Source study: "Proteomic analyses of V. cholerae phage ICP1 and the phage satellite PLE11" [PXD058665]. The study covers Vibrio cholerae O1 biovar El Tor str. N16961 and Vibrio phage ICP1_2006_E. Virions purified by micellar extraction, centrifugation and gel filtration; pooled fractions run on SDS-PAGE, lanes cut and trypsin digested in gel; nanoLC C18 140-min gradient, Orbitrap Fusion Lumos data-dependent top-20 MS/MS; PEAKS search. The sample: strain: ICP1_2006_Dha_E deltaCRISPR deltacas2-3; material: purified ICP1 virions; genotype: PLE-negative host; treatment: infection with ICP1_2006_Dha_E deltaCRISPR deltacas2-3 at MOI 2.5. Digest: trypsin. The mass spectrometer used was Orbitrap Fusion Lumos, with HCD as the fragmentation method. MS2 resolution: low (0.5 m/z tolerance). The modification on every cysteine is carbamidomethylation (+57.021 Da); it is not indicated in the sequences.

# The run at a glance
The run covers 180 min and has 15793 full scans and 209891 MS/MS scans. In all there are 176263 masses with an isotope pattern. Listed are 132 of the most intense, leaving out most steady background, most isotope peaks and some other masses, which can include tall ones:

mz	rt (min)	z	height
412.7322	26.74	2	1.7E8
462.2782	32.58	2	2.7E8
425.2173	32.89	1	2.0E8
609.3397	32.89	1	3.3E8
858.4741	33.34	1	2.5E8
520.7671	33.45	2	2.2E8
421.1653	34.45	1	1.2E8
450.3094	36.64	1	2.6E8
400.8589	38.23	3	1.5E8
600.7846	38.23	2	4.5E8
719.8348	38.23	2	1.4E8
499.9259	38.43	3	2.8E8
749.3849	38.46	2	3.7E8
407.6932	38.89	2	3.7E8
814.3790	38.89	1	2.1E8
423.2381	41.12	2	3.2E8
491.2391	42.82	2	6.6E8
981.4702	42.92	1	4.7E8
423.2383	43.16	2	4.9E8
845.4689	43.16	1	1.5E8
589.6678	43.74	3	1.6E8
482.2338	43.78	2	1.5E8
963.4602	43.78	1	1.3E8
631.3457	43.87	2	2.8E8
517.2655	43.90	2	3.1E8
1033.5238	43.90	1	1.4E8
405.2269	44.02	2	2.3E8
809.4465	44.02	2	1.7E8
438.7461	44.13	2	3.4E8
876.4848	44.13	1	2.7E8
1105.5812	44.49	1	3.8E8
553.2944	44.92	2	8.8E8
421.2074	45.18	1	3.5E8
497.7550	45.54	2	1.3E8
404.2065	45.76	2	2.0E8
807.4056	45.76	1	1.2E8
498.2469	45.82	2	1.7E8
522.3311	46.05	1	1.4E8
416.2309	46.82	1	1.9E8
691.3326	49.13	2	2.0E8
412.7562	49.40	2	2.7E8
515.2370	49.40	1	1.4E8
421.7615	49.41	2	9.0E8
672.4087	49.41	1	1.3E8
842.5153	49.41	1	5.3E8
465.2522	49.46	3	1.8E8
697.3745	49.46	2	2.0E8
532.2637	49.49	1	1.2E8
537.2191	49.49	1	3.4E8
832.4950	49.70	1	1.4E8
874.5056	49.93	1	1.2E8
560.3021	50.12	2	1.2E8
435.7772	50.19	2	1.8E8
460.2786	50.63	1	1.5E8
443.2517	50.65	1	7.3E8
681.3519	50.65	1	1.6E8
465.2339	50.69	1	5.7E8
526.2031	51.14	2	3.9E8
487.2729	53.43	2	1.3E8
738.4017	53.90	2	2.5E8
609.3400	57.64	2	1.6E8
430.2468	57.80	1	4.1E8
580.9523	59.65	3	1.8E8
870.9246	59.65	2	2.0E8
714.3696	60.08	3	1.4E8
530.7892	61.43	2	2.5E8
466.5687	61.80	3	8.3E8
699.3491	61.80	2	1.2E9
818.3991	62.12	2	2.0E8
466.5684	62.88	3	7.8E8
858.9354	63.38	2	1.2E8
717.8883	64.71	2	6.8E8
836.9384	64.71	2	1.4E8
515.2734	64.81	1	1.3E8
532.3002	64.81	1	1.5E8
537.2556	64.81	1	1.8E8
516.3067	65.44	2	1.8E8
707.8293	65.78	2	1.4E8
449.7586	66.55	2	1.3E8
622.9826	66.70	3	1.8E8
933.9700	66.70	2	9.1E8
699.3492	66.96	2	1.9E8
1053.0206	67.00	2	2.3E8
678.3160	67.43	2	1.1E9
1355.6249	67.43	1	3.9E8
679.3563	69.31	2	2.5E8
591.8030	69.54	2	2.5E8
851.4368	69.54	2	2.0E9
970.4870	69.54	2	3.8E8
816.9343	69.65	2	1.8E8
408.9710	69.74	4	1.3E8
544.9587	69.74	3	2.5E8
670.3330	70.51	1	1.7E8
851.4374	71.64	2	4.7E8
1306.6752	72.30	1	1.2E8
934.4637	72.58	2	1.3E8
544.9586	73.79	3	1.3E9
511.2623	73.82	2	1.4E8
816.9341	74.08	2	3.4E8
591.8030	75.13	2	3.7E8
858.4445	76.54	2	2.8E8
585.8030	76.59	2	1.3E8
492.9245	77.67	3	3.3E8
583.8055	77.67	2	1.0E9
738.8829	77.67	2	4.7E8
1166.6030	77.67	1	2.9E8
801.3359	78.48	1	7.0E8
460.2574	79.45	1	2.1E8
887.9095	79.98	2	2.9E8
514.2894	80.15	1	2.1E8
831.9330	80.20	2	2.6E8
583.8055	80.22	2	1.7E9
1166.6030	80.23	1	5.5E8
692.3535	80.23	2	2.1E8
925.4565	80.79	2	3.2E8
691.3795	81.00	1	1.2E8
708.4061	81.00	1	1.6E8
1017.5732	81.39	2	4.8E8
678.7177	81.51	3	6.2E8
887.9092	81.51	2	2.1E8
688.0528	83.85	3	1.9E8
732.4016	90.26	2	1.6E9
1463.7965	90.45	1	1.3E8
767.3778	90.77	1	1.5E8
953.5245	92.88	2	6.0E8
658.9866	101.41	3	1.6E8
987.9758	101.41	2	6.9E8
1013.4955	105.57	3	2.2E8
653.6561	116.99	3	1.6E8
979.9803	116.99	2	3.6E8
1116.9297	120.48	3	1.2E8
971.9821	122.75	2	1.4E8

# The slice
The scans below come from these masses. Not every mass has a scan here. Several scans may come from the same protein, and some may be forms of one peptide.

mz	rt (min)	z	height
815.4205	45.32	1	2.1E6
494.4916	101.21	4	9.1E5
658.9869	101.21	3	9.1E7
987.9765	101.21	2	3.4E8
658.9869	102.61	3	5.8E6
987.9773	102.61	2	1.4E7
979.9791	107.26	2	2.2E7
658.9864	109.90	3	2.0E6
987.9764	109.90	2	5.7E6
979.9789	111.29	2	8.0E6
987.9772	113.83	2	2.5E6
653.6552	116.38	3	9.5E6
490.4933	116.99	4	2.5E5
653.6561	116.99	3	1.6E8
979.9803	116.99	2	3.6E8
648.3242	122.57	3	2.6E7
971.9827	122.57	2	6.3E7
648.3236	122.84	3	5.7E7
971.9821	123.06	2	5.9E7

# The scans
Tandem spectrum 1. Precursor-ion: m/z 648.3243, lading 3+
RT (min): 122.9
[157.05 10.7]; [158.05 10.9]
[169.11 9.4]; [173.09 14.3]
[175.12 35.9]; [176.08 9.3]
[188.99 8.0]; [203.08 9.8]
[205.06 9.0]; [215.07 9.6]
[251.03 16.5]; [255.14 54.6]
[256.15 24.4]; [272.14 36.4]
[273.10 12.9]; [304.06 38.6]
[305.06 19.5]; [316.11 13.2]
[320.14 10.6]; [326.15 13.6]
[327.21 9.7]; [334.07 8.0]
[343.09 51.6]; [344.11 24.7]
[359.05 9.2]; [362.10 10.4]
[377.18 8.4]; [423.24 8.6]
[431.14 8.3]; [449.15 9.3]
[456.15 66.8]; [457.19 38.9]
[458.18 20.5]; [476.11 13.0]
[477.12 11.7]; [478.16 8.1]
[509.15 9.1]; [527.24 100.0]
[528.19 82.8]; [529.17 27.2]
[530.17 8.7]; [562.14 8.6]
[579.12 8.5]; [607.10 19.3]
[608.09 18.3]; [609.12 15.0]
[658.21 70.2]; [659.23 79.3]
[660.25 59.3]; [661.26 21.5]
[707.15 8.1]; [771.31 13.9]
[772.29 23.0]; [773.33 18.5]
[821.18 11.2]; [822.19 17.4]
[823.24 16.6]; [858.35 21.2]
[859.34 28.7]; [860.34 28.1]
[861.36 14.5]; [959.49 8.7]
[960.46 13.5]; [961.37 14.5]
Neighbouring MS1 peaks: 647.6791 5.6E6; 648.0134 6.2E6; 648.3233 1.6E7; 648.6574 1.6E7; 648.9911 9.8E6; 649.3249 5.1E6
Candidates:
- MGDFGVVDYTSLMALAPR - 99%
Peak annotations: y1 = 175.12 | y2 = 272.14 | y3 = 343.09 | y4 = 456.15 | y5 = 527.24 | y6 = 658.21 | y7 = 771.31 | y8 = 858.35 | y9 = 959.49 | b2 = 188.99 | b3 = 304.06 | b6 = 607.10 | b8 = 821.18 | a6 = 579.12

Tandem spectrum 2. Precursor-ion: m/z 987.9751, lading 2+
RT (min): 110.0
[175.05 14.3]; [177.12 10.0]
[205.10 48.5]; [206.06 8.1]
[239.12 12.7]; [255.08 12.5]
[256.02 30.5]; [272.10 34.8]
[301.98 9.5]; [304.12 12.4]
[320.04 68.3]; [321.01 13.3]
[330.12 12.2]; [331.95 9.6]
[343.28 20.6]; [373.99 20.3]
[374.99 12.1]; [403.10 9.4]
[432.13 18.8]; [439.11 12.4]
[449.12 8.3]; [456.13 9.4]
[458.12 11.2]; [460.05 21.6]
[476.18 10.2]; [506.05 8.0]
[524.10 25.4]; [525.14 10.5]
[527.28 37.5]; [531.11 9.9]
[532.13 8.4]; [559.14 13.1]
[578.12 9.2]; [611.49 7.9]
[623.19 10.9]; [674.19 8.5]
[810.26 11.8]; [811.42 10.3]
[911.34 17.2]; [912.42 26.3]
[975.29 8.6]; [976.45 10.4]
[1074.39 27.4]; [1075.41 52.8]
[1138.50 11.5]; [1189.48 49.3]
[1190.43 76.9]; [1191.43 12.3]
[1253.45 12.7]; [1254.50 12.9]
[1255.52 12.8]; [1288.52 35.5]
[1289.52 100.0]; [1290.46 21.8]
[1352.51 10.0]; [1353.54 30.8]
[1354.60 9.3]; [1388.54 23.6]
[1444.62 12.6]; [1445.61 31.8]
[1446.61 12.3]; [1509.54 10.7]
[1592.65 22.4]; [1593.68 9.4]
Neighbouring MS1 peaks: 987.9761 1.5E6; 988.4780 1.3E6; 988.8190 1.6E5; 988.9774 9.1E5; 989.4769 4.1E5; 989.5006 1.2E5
Compared with scan 1, the neutral mass is about 31.98 Da heavier. Recurring here: that scan's y1, y2, y3, y4 and y5.
Candidates:
- M[Oxidation]GDFGVVDYTSLM[Oxidation]ALAPR - 99%
Peak annotations: y1 = 175.05 | y2 = 272.10 | y3 = 343.28 | y4 = 456.13 | y5 = 527.28 | y6 = 674.19 | y10 = 1138.50 | y11 = 1253.45 | y12 = 1352.51 | b2 = 205.10 | b3 = 320.04 | b5 = 524.10 | b6 = 623.19 | y2-NH3 = 255.08 | b3-H2O = 301.98 | b4-H2O = 449.12 | b5-H2O = 506.05 | a2 = 177.12 | a4 = 439.11 | b5 isotope = 525.14

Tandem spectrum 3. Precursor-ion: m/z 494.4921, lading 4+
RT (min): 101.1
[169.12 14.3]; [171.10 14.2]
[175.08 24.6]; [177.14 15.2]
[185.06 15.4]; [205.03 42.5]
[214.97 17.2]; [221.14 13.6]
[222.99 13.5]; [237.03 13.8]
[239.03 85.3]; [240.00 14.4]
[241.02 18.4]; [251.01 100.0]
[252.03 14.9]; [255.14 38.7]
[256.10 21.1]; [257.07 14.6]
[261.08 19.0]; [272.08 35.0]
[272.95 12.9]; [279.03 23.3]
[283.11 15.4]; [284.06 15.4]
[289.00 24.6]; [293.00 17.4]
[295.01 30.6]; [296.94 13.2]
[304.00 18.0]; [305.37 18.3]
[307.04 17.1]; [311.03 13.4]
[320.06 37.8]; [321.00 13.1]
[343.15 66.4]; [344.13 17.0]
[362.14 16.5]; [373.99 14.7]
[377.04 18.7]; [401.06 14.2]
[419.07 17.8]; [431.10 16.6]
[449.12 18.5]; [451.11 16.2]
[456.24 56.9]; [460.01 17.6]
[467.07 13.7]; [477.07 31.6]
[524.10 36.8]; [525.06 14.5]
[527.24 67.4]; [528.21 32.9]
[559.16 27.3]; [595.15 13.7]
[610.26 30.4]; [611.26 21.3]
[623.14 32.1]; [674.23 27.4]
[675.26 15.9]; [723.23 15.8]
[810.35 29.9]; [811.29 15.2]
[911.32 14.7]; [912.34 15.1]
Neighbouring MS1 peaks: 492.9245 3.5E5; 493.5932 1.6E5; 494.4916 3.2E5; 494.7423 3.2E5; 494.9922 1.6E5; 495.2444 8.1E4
Same neutral mass as scan 2, in a different charge state, but 9 min earlier. The peaks in common include that scan's b5, b6, y1, y2, y3, y4, y5 and y6.
Candidates:
- M[Oxidation]GDFGVVDYTSLM[Oxidation]ALAPR - 99%
Peak annotations: y1 = 175.08 | y2 = 272.08 | y3 = 343.15 | y4 = 456.24 | y5 = 527.24 | y6 = 674.23 | b2 = 205.03 | b3 = 320.06 | b4 = 467.07 | b5 = 524.10 | b6 = 623.14 | b4-H2O = 449.12 | a6 or b11++ = 595.15 | b5 isotope = 525.06 | y6 isotope = 675.26

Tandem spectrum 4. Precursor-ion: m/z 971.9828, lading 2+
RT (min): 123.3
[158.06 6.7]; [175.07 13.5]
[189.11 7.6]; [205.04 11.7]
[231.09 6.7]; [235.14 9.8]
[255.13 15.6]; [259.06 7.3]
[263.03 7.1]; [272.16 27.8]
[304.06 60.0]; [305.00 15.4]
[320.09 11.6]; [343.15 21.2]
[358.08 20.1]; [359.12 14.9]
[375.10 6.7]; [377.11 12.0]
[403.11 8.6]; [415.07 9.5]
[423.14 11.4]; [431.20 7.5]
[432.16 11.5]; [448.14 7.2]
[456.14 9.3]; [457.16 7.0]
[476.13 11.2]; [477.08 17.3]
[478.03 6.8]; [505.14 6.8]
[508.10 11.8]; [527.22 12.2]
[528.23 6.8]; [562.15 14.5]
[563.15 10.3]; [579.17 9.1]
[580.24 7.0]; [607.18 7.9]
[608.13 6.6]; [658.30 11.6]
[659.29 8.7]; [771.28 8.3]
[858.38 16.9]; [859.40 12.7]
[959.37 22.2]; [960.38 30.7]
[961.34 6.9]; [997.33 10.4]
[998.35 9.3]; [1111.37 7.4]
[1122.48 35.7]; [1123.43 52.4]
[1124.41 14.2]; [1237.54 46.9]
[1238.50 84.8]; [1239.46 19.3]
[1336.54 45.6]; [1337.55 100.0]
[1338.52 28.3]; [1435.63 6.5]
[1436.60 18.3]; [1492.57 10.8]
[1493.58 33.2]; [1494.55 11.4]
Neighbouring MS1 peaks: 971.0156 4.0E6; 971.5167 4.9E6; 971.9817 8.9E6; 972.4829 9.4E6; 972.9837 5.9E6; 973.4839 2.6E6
The same neutral mass as scan 1, at another charge and at about the same time. Recurring here: that scan's y2, y3, y4, y5, y6, y7, y8 and y9.
Candidates:
- MGDFGVVDYTSLMALAPR - 99%
Peak annotations: y1 = 175.07 | y2 = 272.16 | y3 = 343.15 | y4 = 456.14 | y5 = 527.22 | y6 = 658.30 | y7 = 771.28 | y8 = 858.38 | y9 = 959.37 | y10 = 1122.48 | y11 = 1237.54 | y12 = 1336.54 | y13 = 1435.63 | y14 = 1492.57 | b2 = 189.11 | b3 = 304.06 | b5 = 508.10 | b6 = 607.18 | y1-NH3 = 158.06 | a4 = 423.14 | a6 = 579.17

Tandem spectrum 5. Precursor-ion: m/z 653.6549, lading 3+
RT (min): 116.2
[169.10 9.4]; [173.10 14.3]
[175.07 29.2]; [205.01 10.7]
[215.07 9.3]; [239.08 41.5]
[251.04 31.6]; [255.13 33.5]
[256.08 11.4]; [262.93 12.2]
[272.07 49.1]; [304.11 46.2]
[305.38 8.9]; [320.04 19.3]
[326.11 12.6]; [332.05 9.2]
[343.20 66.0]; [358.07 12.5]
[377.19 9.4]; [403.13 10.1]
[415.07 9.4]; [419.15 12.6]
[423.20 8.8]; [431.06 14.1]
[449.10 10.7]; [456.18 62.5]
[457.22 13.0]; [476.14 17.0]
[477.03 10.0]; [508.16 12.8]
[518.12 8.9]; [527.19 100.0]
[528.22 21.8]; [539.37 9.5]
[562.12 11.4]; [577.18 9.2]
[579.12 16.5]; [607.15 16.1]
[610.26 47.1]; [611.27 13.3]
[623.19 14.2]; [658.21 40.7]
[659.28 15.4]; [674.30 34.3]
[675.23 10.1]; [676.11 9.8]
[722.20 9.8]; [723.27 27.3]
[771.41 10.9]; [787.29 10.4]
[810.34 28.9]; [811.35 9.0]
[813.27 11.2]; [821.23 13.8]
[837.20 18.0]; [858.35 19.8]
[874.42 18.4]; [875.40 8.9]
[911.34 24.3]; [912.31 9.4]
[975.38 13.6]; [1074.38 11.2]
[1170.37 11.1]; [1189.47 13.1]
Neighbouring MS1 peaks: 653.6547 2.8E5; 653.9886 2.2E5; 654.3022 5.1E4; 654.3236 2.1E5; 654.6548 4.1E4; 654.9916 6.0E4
Against scan 2, this peptide measures about 15.99 Da lighter. Recurring here: scan 2's b2, b3, b6, y1, y2, y3, y4 and y5. Moved by the same mass: that scan's y6 to 658.21.
Candidates:
- M[Oxidation]GDFGVVDYTSLMALAPR - 90%
- MGDFGVVDYTSLM[Oxidation]ALAPR - 10%
These differ only in where the modification sits.
Peak annotations (top candidate): y1 = 175.07 | y2 = 272.07 | y3 = 343.20 | y4 = 456.18 | y5 = 527.19 | y6 = 658.21 | y7 = 771.41 | y8 = 858.35 | b2 = 205.01 | b3 = 320.04 | b6 = 623.19 | b7 = 722.20 | b8 = 837.20 | y3-NH3 = 326.11 | y11-H2O++ = 610.26 | b4-H2O = 449.10 | b11-H2O = 1170.37 | y4 isotope = 457.22 | y5 isotope = 528.22 | y6 isotope = 659.28

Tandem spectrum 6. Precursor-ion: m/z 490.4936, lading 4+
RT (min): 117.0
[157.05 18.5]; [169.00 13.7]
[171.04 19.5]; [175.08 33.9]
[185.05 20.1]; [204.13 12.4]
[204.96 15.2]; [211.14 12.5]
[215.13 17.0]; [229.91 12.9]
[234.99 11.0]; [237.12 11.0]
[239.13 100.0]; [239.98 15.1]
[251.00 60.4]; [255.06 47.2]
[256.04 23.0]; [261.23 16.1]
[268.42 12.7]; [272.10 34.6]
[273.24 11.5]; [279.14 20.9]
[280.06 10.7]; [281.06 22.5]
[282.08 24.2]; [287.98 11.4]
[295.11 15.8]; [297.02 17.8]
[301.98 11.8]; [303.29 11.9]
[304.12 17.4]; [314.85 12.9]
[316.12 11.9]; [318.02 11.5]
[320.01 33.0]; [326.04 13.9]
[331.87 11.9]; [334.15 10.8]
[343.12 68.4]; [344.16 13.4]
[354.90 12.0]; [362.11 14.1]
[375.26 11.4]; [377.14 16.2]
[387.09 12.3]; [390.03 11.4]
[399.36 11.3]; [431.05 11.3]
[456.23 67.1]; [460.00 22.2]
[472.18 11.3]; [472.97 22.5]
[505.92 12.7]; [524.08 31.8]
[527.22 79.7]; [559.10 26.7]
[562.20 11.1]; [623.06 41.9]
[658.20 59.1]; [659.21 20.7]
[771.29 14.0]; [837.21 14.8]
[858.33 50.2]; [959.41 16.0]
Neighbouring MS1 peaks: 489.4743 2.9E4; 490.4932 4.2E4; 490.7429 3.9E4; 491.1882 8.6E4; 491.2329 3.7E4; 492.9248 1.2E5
Same neutral mass as scan 5, in a different charge state. The peaks in common include scan 5's y1, y2, y3, y4, y5, y6, y7 and y8.
Candidates:
- M[Oxidation]GDFGVVDYTSLMALAPR - 99%
Peak annotations: y1 = 175.08 | y2 = 272.10 | y3 = 343.12 | y4 = 456.23 | y5 = 527.22 | y6 = 658.20 | y7 = 771.29 | y8 = 858.33 | y9 = 959.41 | y10++ = 562.20 | b2 = 204.96 | b3 = 320.01 | b5 = 524.08 | b6 = 623.06 | b8 = 837.21 | y1-H2O = 157.05 | y2-NH3 = 255.06 | b3-H2O = 301.98 | y6 isotope = 659.21

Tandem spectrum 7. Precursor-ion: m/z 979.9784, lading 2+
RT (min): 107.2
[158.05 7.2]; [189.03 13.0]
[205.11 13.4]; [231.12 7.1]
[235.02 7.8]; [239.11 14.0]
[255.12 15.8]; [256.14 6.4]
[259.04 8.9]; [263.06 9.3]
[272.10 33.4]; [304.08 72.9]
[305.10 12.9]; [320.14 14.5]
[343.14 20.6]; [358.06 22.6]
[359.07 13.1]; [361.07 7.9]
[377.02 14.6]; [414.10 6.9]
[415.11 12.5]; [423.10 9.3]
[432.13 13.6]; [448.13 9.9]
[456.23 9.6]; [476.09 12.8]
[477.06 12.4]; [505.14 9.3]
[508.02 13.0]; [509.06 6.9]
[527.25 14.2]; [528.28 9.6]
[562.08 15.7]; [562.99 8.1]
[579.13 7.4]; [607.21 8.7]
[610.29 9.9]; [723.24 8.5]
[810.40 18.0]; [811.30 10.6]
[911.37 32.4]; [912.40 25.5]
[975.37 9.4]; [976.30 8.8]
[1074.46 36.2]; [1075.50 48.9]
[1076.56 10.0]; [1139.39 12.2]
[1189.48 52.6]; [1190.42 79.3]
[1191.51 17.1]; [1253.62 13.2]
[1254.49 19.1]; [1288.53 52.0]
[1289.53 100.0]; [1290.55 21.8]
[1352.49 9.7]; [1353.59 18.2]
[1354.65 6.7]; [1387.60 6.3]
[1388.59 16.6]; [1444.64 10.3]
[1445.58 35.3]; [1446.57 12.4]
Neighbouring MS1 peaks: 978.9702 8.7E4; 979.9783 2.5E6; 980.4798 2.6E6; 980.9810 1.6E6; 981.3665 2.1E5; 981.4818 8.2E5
Same neutral mass as scan 5, in a different charge state, but 9 min earlier. A modification may sit on another residue here, which would move the fragments between the two sites. Shared peaks include scan 5's y2, y3, y4 and y5.
Candidates:
- MGDFGVVDYTSLM[Oxidation]ALAPR - 99%
Peak annotations: y2 = 272.10 | y3 = 343.14 | y4 = 456.23 | y5 = 527.25 | y9 = 975.37 | y11 = 1253.62 | y12 = 1352.49 | b2 = 189.03 | b3 = 304.08 | b5 = 508.02 | b6 = 607.21 | y1-NH3 = 158.05 | y2-NH3 = 255.12 | a4 = 423.10 | a6 = 579.13

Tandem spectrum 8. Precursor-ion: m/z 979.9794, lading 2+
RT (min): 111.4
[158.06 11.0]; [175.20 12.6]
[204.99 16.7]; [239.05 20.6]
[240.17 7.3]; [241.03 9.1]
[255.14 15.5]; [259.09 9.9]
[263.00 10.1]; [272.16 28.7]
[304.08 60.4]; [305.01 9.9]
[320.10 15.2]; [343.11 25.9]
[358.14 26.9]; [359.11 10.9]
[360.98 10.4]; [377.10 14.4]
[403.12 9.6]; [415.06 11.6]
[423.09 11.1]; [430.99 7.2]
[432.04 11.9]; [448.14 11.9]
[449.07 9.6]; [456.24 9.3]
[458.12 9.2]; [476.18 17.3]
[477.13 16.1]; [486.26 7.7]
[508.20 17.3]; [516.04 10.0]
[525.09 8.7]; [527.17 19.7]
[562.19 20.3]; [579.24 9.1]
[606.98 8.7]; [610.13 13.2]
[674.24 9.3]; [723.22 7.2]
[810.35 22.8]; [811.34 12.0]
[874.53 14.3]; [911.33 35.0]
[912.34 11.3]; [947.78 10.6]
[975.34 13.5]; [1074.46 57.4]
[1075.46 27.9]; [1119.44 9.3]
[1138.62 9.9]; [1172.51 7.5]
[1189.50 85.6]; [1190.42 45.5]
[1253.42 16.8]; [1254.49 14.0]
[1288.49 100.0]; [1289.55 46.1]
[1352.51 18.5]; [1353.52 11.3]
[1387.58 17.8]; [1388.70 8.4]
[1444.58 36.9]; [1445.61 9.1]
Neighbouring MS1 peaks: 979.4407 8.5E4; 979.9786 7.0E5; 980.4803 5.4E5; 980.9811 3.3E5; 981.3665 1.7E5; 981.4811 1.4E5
Same neutral mass as scan 6, at another charge, but 6 min earlier. A modification may sit on another residue here, which would move the fragments between the two sites. The peaks in common include scan 6's y1, y2, y3, y4 and y5.
Candidates:
- MGDFGVVDYTSLM[Oxidation]ALAPR - 99%
Peak annotations: y1 = 175.20 | y2 = 272.16 | y3 = 343.11 | y4 = 456.24 | y5 = 527.17 | y6 = 674.24 | y8 = 874.53 | y9 = 975.34 | y10 = 1138.62 | y11 = 1253.42 | y12 = 1352.51 | b3 = 304.08 | b5 = 508.20 | b6 = 606.98 | b11 = 1172.51 | y1-NH3 = 158.06 | a4 = 423.09 | a6 = 579.24 | y11 isotope = 1254.49 | y12 isotope = 1353.52

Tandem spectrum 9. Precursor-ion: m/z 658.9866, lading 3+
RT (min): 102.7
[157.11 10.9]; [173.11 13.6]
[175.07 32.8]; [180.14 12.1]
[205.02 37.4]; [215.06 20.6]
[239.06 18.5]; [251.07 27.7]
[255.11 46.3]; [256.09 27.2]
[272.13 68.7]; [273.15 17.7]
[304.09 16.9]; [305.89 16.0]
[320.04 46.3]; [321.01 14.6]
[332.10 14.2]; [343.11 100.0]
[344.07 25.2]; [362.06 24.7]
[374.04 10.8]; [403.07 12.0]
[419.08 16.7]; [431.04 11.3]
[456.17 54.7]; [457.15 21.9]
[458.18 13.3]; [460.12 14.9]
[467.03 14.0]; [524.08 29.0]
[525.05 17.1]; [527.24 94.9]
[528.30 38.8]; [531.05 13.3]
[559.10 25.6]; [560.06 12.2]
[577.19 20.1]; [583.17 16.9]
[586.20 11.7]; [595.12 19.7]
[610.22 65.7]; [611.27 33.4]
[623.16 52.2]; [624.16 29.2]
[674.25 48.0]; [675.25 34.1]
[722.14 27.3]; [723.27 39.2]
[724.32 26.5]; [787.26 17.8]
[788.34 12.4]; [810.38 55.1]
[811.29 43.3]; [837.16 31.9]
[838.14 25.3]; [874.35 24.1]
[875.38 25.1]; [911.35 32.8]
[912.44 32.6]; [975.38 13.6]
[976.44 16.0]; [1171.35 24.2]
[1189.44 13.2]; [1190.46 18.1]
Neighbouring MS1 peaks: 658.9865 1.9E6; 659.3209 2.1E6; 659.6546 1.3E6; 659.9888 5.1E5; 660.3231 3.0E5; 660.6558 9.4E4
Same neutral mass as scan 3, in a different charge state, but 2 min later. Shared peaks include scan 3's b5, b6, y1, y2, y3, y4, y5 and y6.
Candidates:
- M[Oxidation]GDFGVVDYTSLM[Oxidation]ALAPR - 99%
Peak annotations: y1 = 175.07 | y2 = 272.13 | y3 = 343.11 | y4 = 456.17 | y5 = 527.24 | y6 = 674.25 | y7 = 787.26 | y8 = 874.35 | y9 = 975.38 | b2 = 205.02 | b3 = 320.04 | b4 = 467.03 | b5 = 524.08 | b6 = 623.16 | b7 = 722.14 | b8 = 837.16 | y1-H2O = 157.11 | a6 or b11++ = 595.12 | y4 isotope = 457.15 | y5 isotope = 528.30

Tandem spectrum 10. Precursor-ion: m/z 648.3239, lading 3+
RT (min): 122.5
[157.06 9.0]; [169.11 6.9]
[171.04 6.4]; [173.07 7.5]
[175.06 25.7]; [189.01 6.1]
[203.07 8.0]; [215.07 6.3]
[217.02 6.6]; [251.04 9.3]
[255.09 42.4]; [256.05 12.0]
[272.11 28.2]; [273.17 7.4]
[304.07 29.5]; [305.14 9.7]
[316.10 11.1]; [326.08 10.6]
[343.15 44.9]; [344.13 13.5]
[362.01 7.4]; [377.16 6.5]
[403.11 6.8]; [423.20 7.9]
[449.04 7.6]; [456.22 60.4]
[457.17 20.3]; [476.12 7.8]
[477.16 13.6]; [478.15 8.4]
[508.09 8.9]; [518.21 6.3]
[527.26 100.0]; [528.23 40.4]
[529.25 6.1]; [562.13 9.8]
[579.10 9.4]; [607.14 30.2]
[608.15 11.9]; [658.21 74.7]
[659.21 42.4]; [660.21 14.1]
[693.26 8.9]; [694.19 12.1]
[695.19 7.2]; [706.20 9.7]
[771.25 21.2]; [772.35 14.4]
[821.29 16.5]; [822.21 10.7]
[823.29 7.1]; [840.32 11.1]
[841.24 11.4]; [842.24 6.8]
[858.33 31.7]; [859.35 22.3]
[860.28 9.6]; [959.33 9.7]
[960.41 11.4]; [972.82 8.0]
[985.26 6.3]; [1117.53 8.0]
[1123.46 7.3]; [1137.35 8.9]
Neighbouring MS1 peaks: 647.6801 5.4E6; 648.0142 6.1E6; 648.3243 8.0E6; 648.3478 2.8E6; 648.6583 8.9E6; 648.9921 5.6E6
The same neutral mass as scan 4, at another charge. The peaks in common include scan 4's y2, y3, y4, y5, y6, y7, y8 and y9.
Candidates:
- MGDFGVVDYTSLMALAPR - 99%
Peak annotations: y1 = 175.06 | y2 = 272.11 | y3 = 343.15 | y4 = 456.22 | y5 = 527.26 | y6 = 658.21 | y7 = 771.25 | y8 = 858.33 | y9 = 959.33 | y10++ = 562.13 | b2 = 189.01 | b3 = 304.07 | b5 = 508.09 | b6 = 607.14 | b7 = 706.20 | b8 = 821.29 | y1-H2O = 157.06 | y3-NH3 = 326.08 | y8-H2O = 840.32 | b2-H2O = 171.04 | a4 = 423.20 | y4 isotope = 457.17 | y5 isotope = 528.23 | b6 isotope = 608.15 | y6 isotope = 659.21 | b8 isotope = 822.21 | y8 isotope = 859.35

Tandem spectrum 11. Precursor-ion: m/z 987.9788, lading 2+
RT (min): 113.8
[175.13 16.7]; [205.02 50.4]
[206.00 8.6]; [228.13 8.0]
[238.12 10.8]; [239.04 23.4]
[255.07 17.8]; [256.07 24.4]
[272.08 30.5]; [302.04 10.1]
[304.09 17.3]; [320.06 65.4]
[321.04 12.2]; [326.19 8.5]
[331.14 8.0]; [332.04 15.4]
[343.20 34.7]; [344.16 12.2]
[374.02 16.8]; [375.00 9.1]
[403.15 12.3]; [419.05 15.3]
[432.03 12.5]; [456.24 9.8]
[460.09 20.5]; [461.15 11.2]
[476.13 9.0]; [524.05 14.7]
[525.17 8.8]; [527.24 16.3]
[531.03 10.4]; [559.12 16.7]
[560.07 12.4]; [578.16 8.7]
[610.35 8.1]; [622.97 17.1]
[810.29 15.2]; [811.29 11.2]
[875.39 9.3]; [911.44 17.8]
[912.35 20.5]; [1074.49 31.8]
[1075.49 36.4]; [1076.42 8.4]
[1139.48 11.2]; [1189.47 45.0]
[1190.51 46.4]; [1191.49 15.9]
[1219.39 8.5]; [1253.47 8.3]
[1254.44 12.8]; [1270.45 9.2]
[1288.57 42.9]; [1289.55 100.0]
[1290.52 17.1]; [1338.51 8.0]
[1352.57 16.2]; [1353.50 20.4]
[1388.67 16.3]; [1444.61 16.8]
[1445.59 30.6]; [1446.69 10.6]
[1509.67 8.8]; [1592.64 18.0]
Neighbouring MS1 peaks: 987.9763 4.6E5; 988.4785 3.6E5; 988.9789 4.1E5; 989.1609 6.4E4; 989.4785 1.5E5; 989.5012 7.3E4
The same neutral mass as scan 3, in a different charge state, but 13 min later. Recurring here: that scan's b2, b3, b5, y1, y2, y3, y4 and y5.
Candidates:
- M[Oxidation]GDFGVVDYTSLM[Oxidation]ALAPR - 99%
Peak annotations: y1 = 175.13 | y2 = 272.08 | y3 = 343.20 | y4 = 456.24 | y5 = 527.24 | y11 = 1253.47 | y12 = 1352.57 | b2 = 205.02 | b3 = 320.06 | b5 = 524.05 | y2-NH3 = 255.07 | y3-NH3 = 326.19 | b3-H2O = 302.04

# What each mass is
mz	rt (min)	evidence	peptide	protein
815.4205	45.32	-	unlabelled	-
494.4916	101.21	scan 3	M[Oxidation]GDFGVVDYTSLM[Oxidation]ALAPR	ORF122
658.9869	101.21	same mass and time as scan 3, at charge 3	M[Oxidation]GDFGVVDYTSLM[Oxidation]ALAPR	ORF122
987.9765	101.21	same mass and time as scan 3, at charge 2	M[Oxidation]GDFGVVDYTSLM[Oxidation]ALAPR	ORF122
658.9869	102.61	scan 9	M[Oxidation]GDFGVVDYTSLM[Oxidation]ALAPR	ORF122
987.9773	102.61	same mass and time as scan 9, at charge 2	M[Oxidation]GDFGVVDYTSLM[Oxidation]ALAPR	ORF122
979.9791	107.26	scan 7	MGDFGVVDYTSLM[Oxidation]ALAPR	ORF122
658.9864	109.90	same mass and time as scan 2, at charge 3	M[Oxidation]GDFGVVDYTSLM[Oxidation]ALAPR	ORF122
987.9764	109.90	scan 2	M[Oxidation]GDFGVVDYTSLM[Oxidation]ALAPR	ORF122
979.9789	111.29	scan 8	MGDFGVVDYTSLM[Oxidation]ALAPR	ORF122
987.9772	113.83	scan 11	M[Oxidation]GDFGVVDYTSLM[Oxidation]ALAPR	ORF122
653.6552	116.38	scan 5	M[Oxidation]GDFGVVDYTSLMALAPR (site uncertain)	ORF122
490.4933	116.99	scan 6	M[Oxidation]GDFGVVDYTSLMALAPR	ORF122
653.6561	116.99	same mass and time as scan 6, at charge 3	M[Oxidation]GDFGVVDYTSLMALAPR	ORF122
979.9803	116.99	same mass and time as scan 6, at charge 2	M[Oxidation]GDFGVVDYTSLMALAPR	ORF122
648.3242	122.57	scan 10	MGDFGVVDYTSLMALAPR	ORF122
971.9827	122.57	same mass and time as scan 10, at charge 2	MGDFGVVDYTSLMALAPR	ORF122
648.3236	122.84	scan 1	MGDFGVVDYTSLMALAPR	ORF122
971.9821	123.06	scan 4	MGDFGVVDYTSLMALAPR	ORF122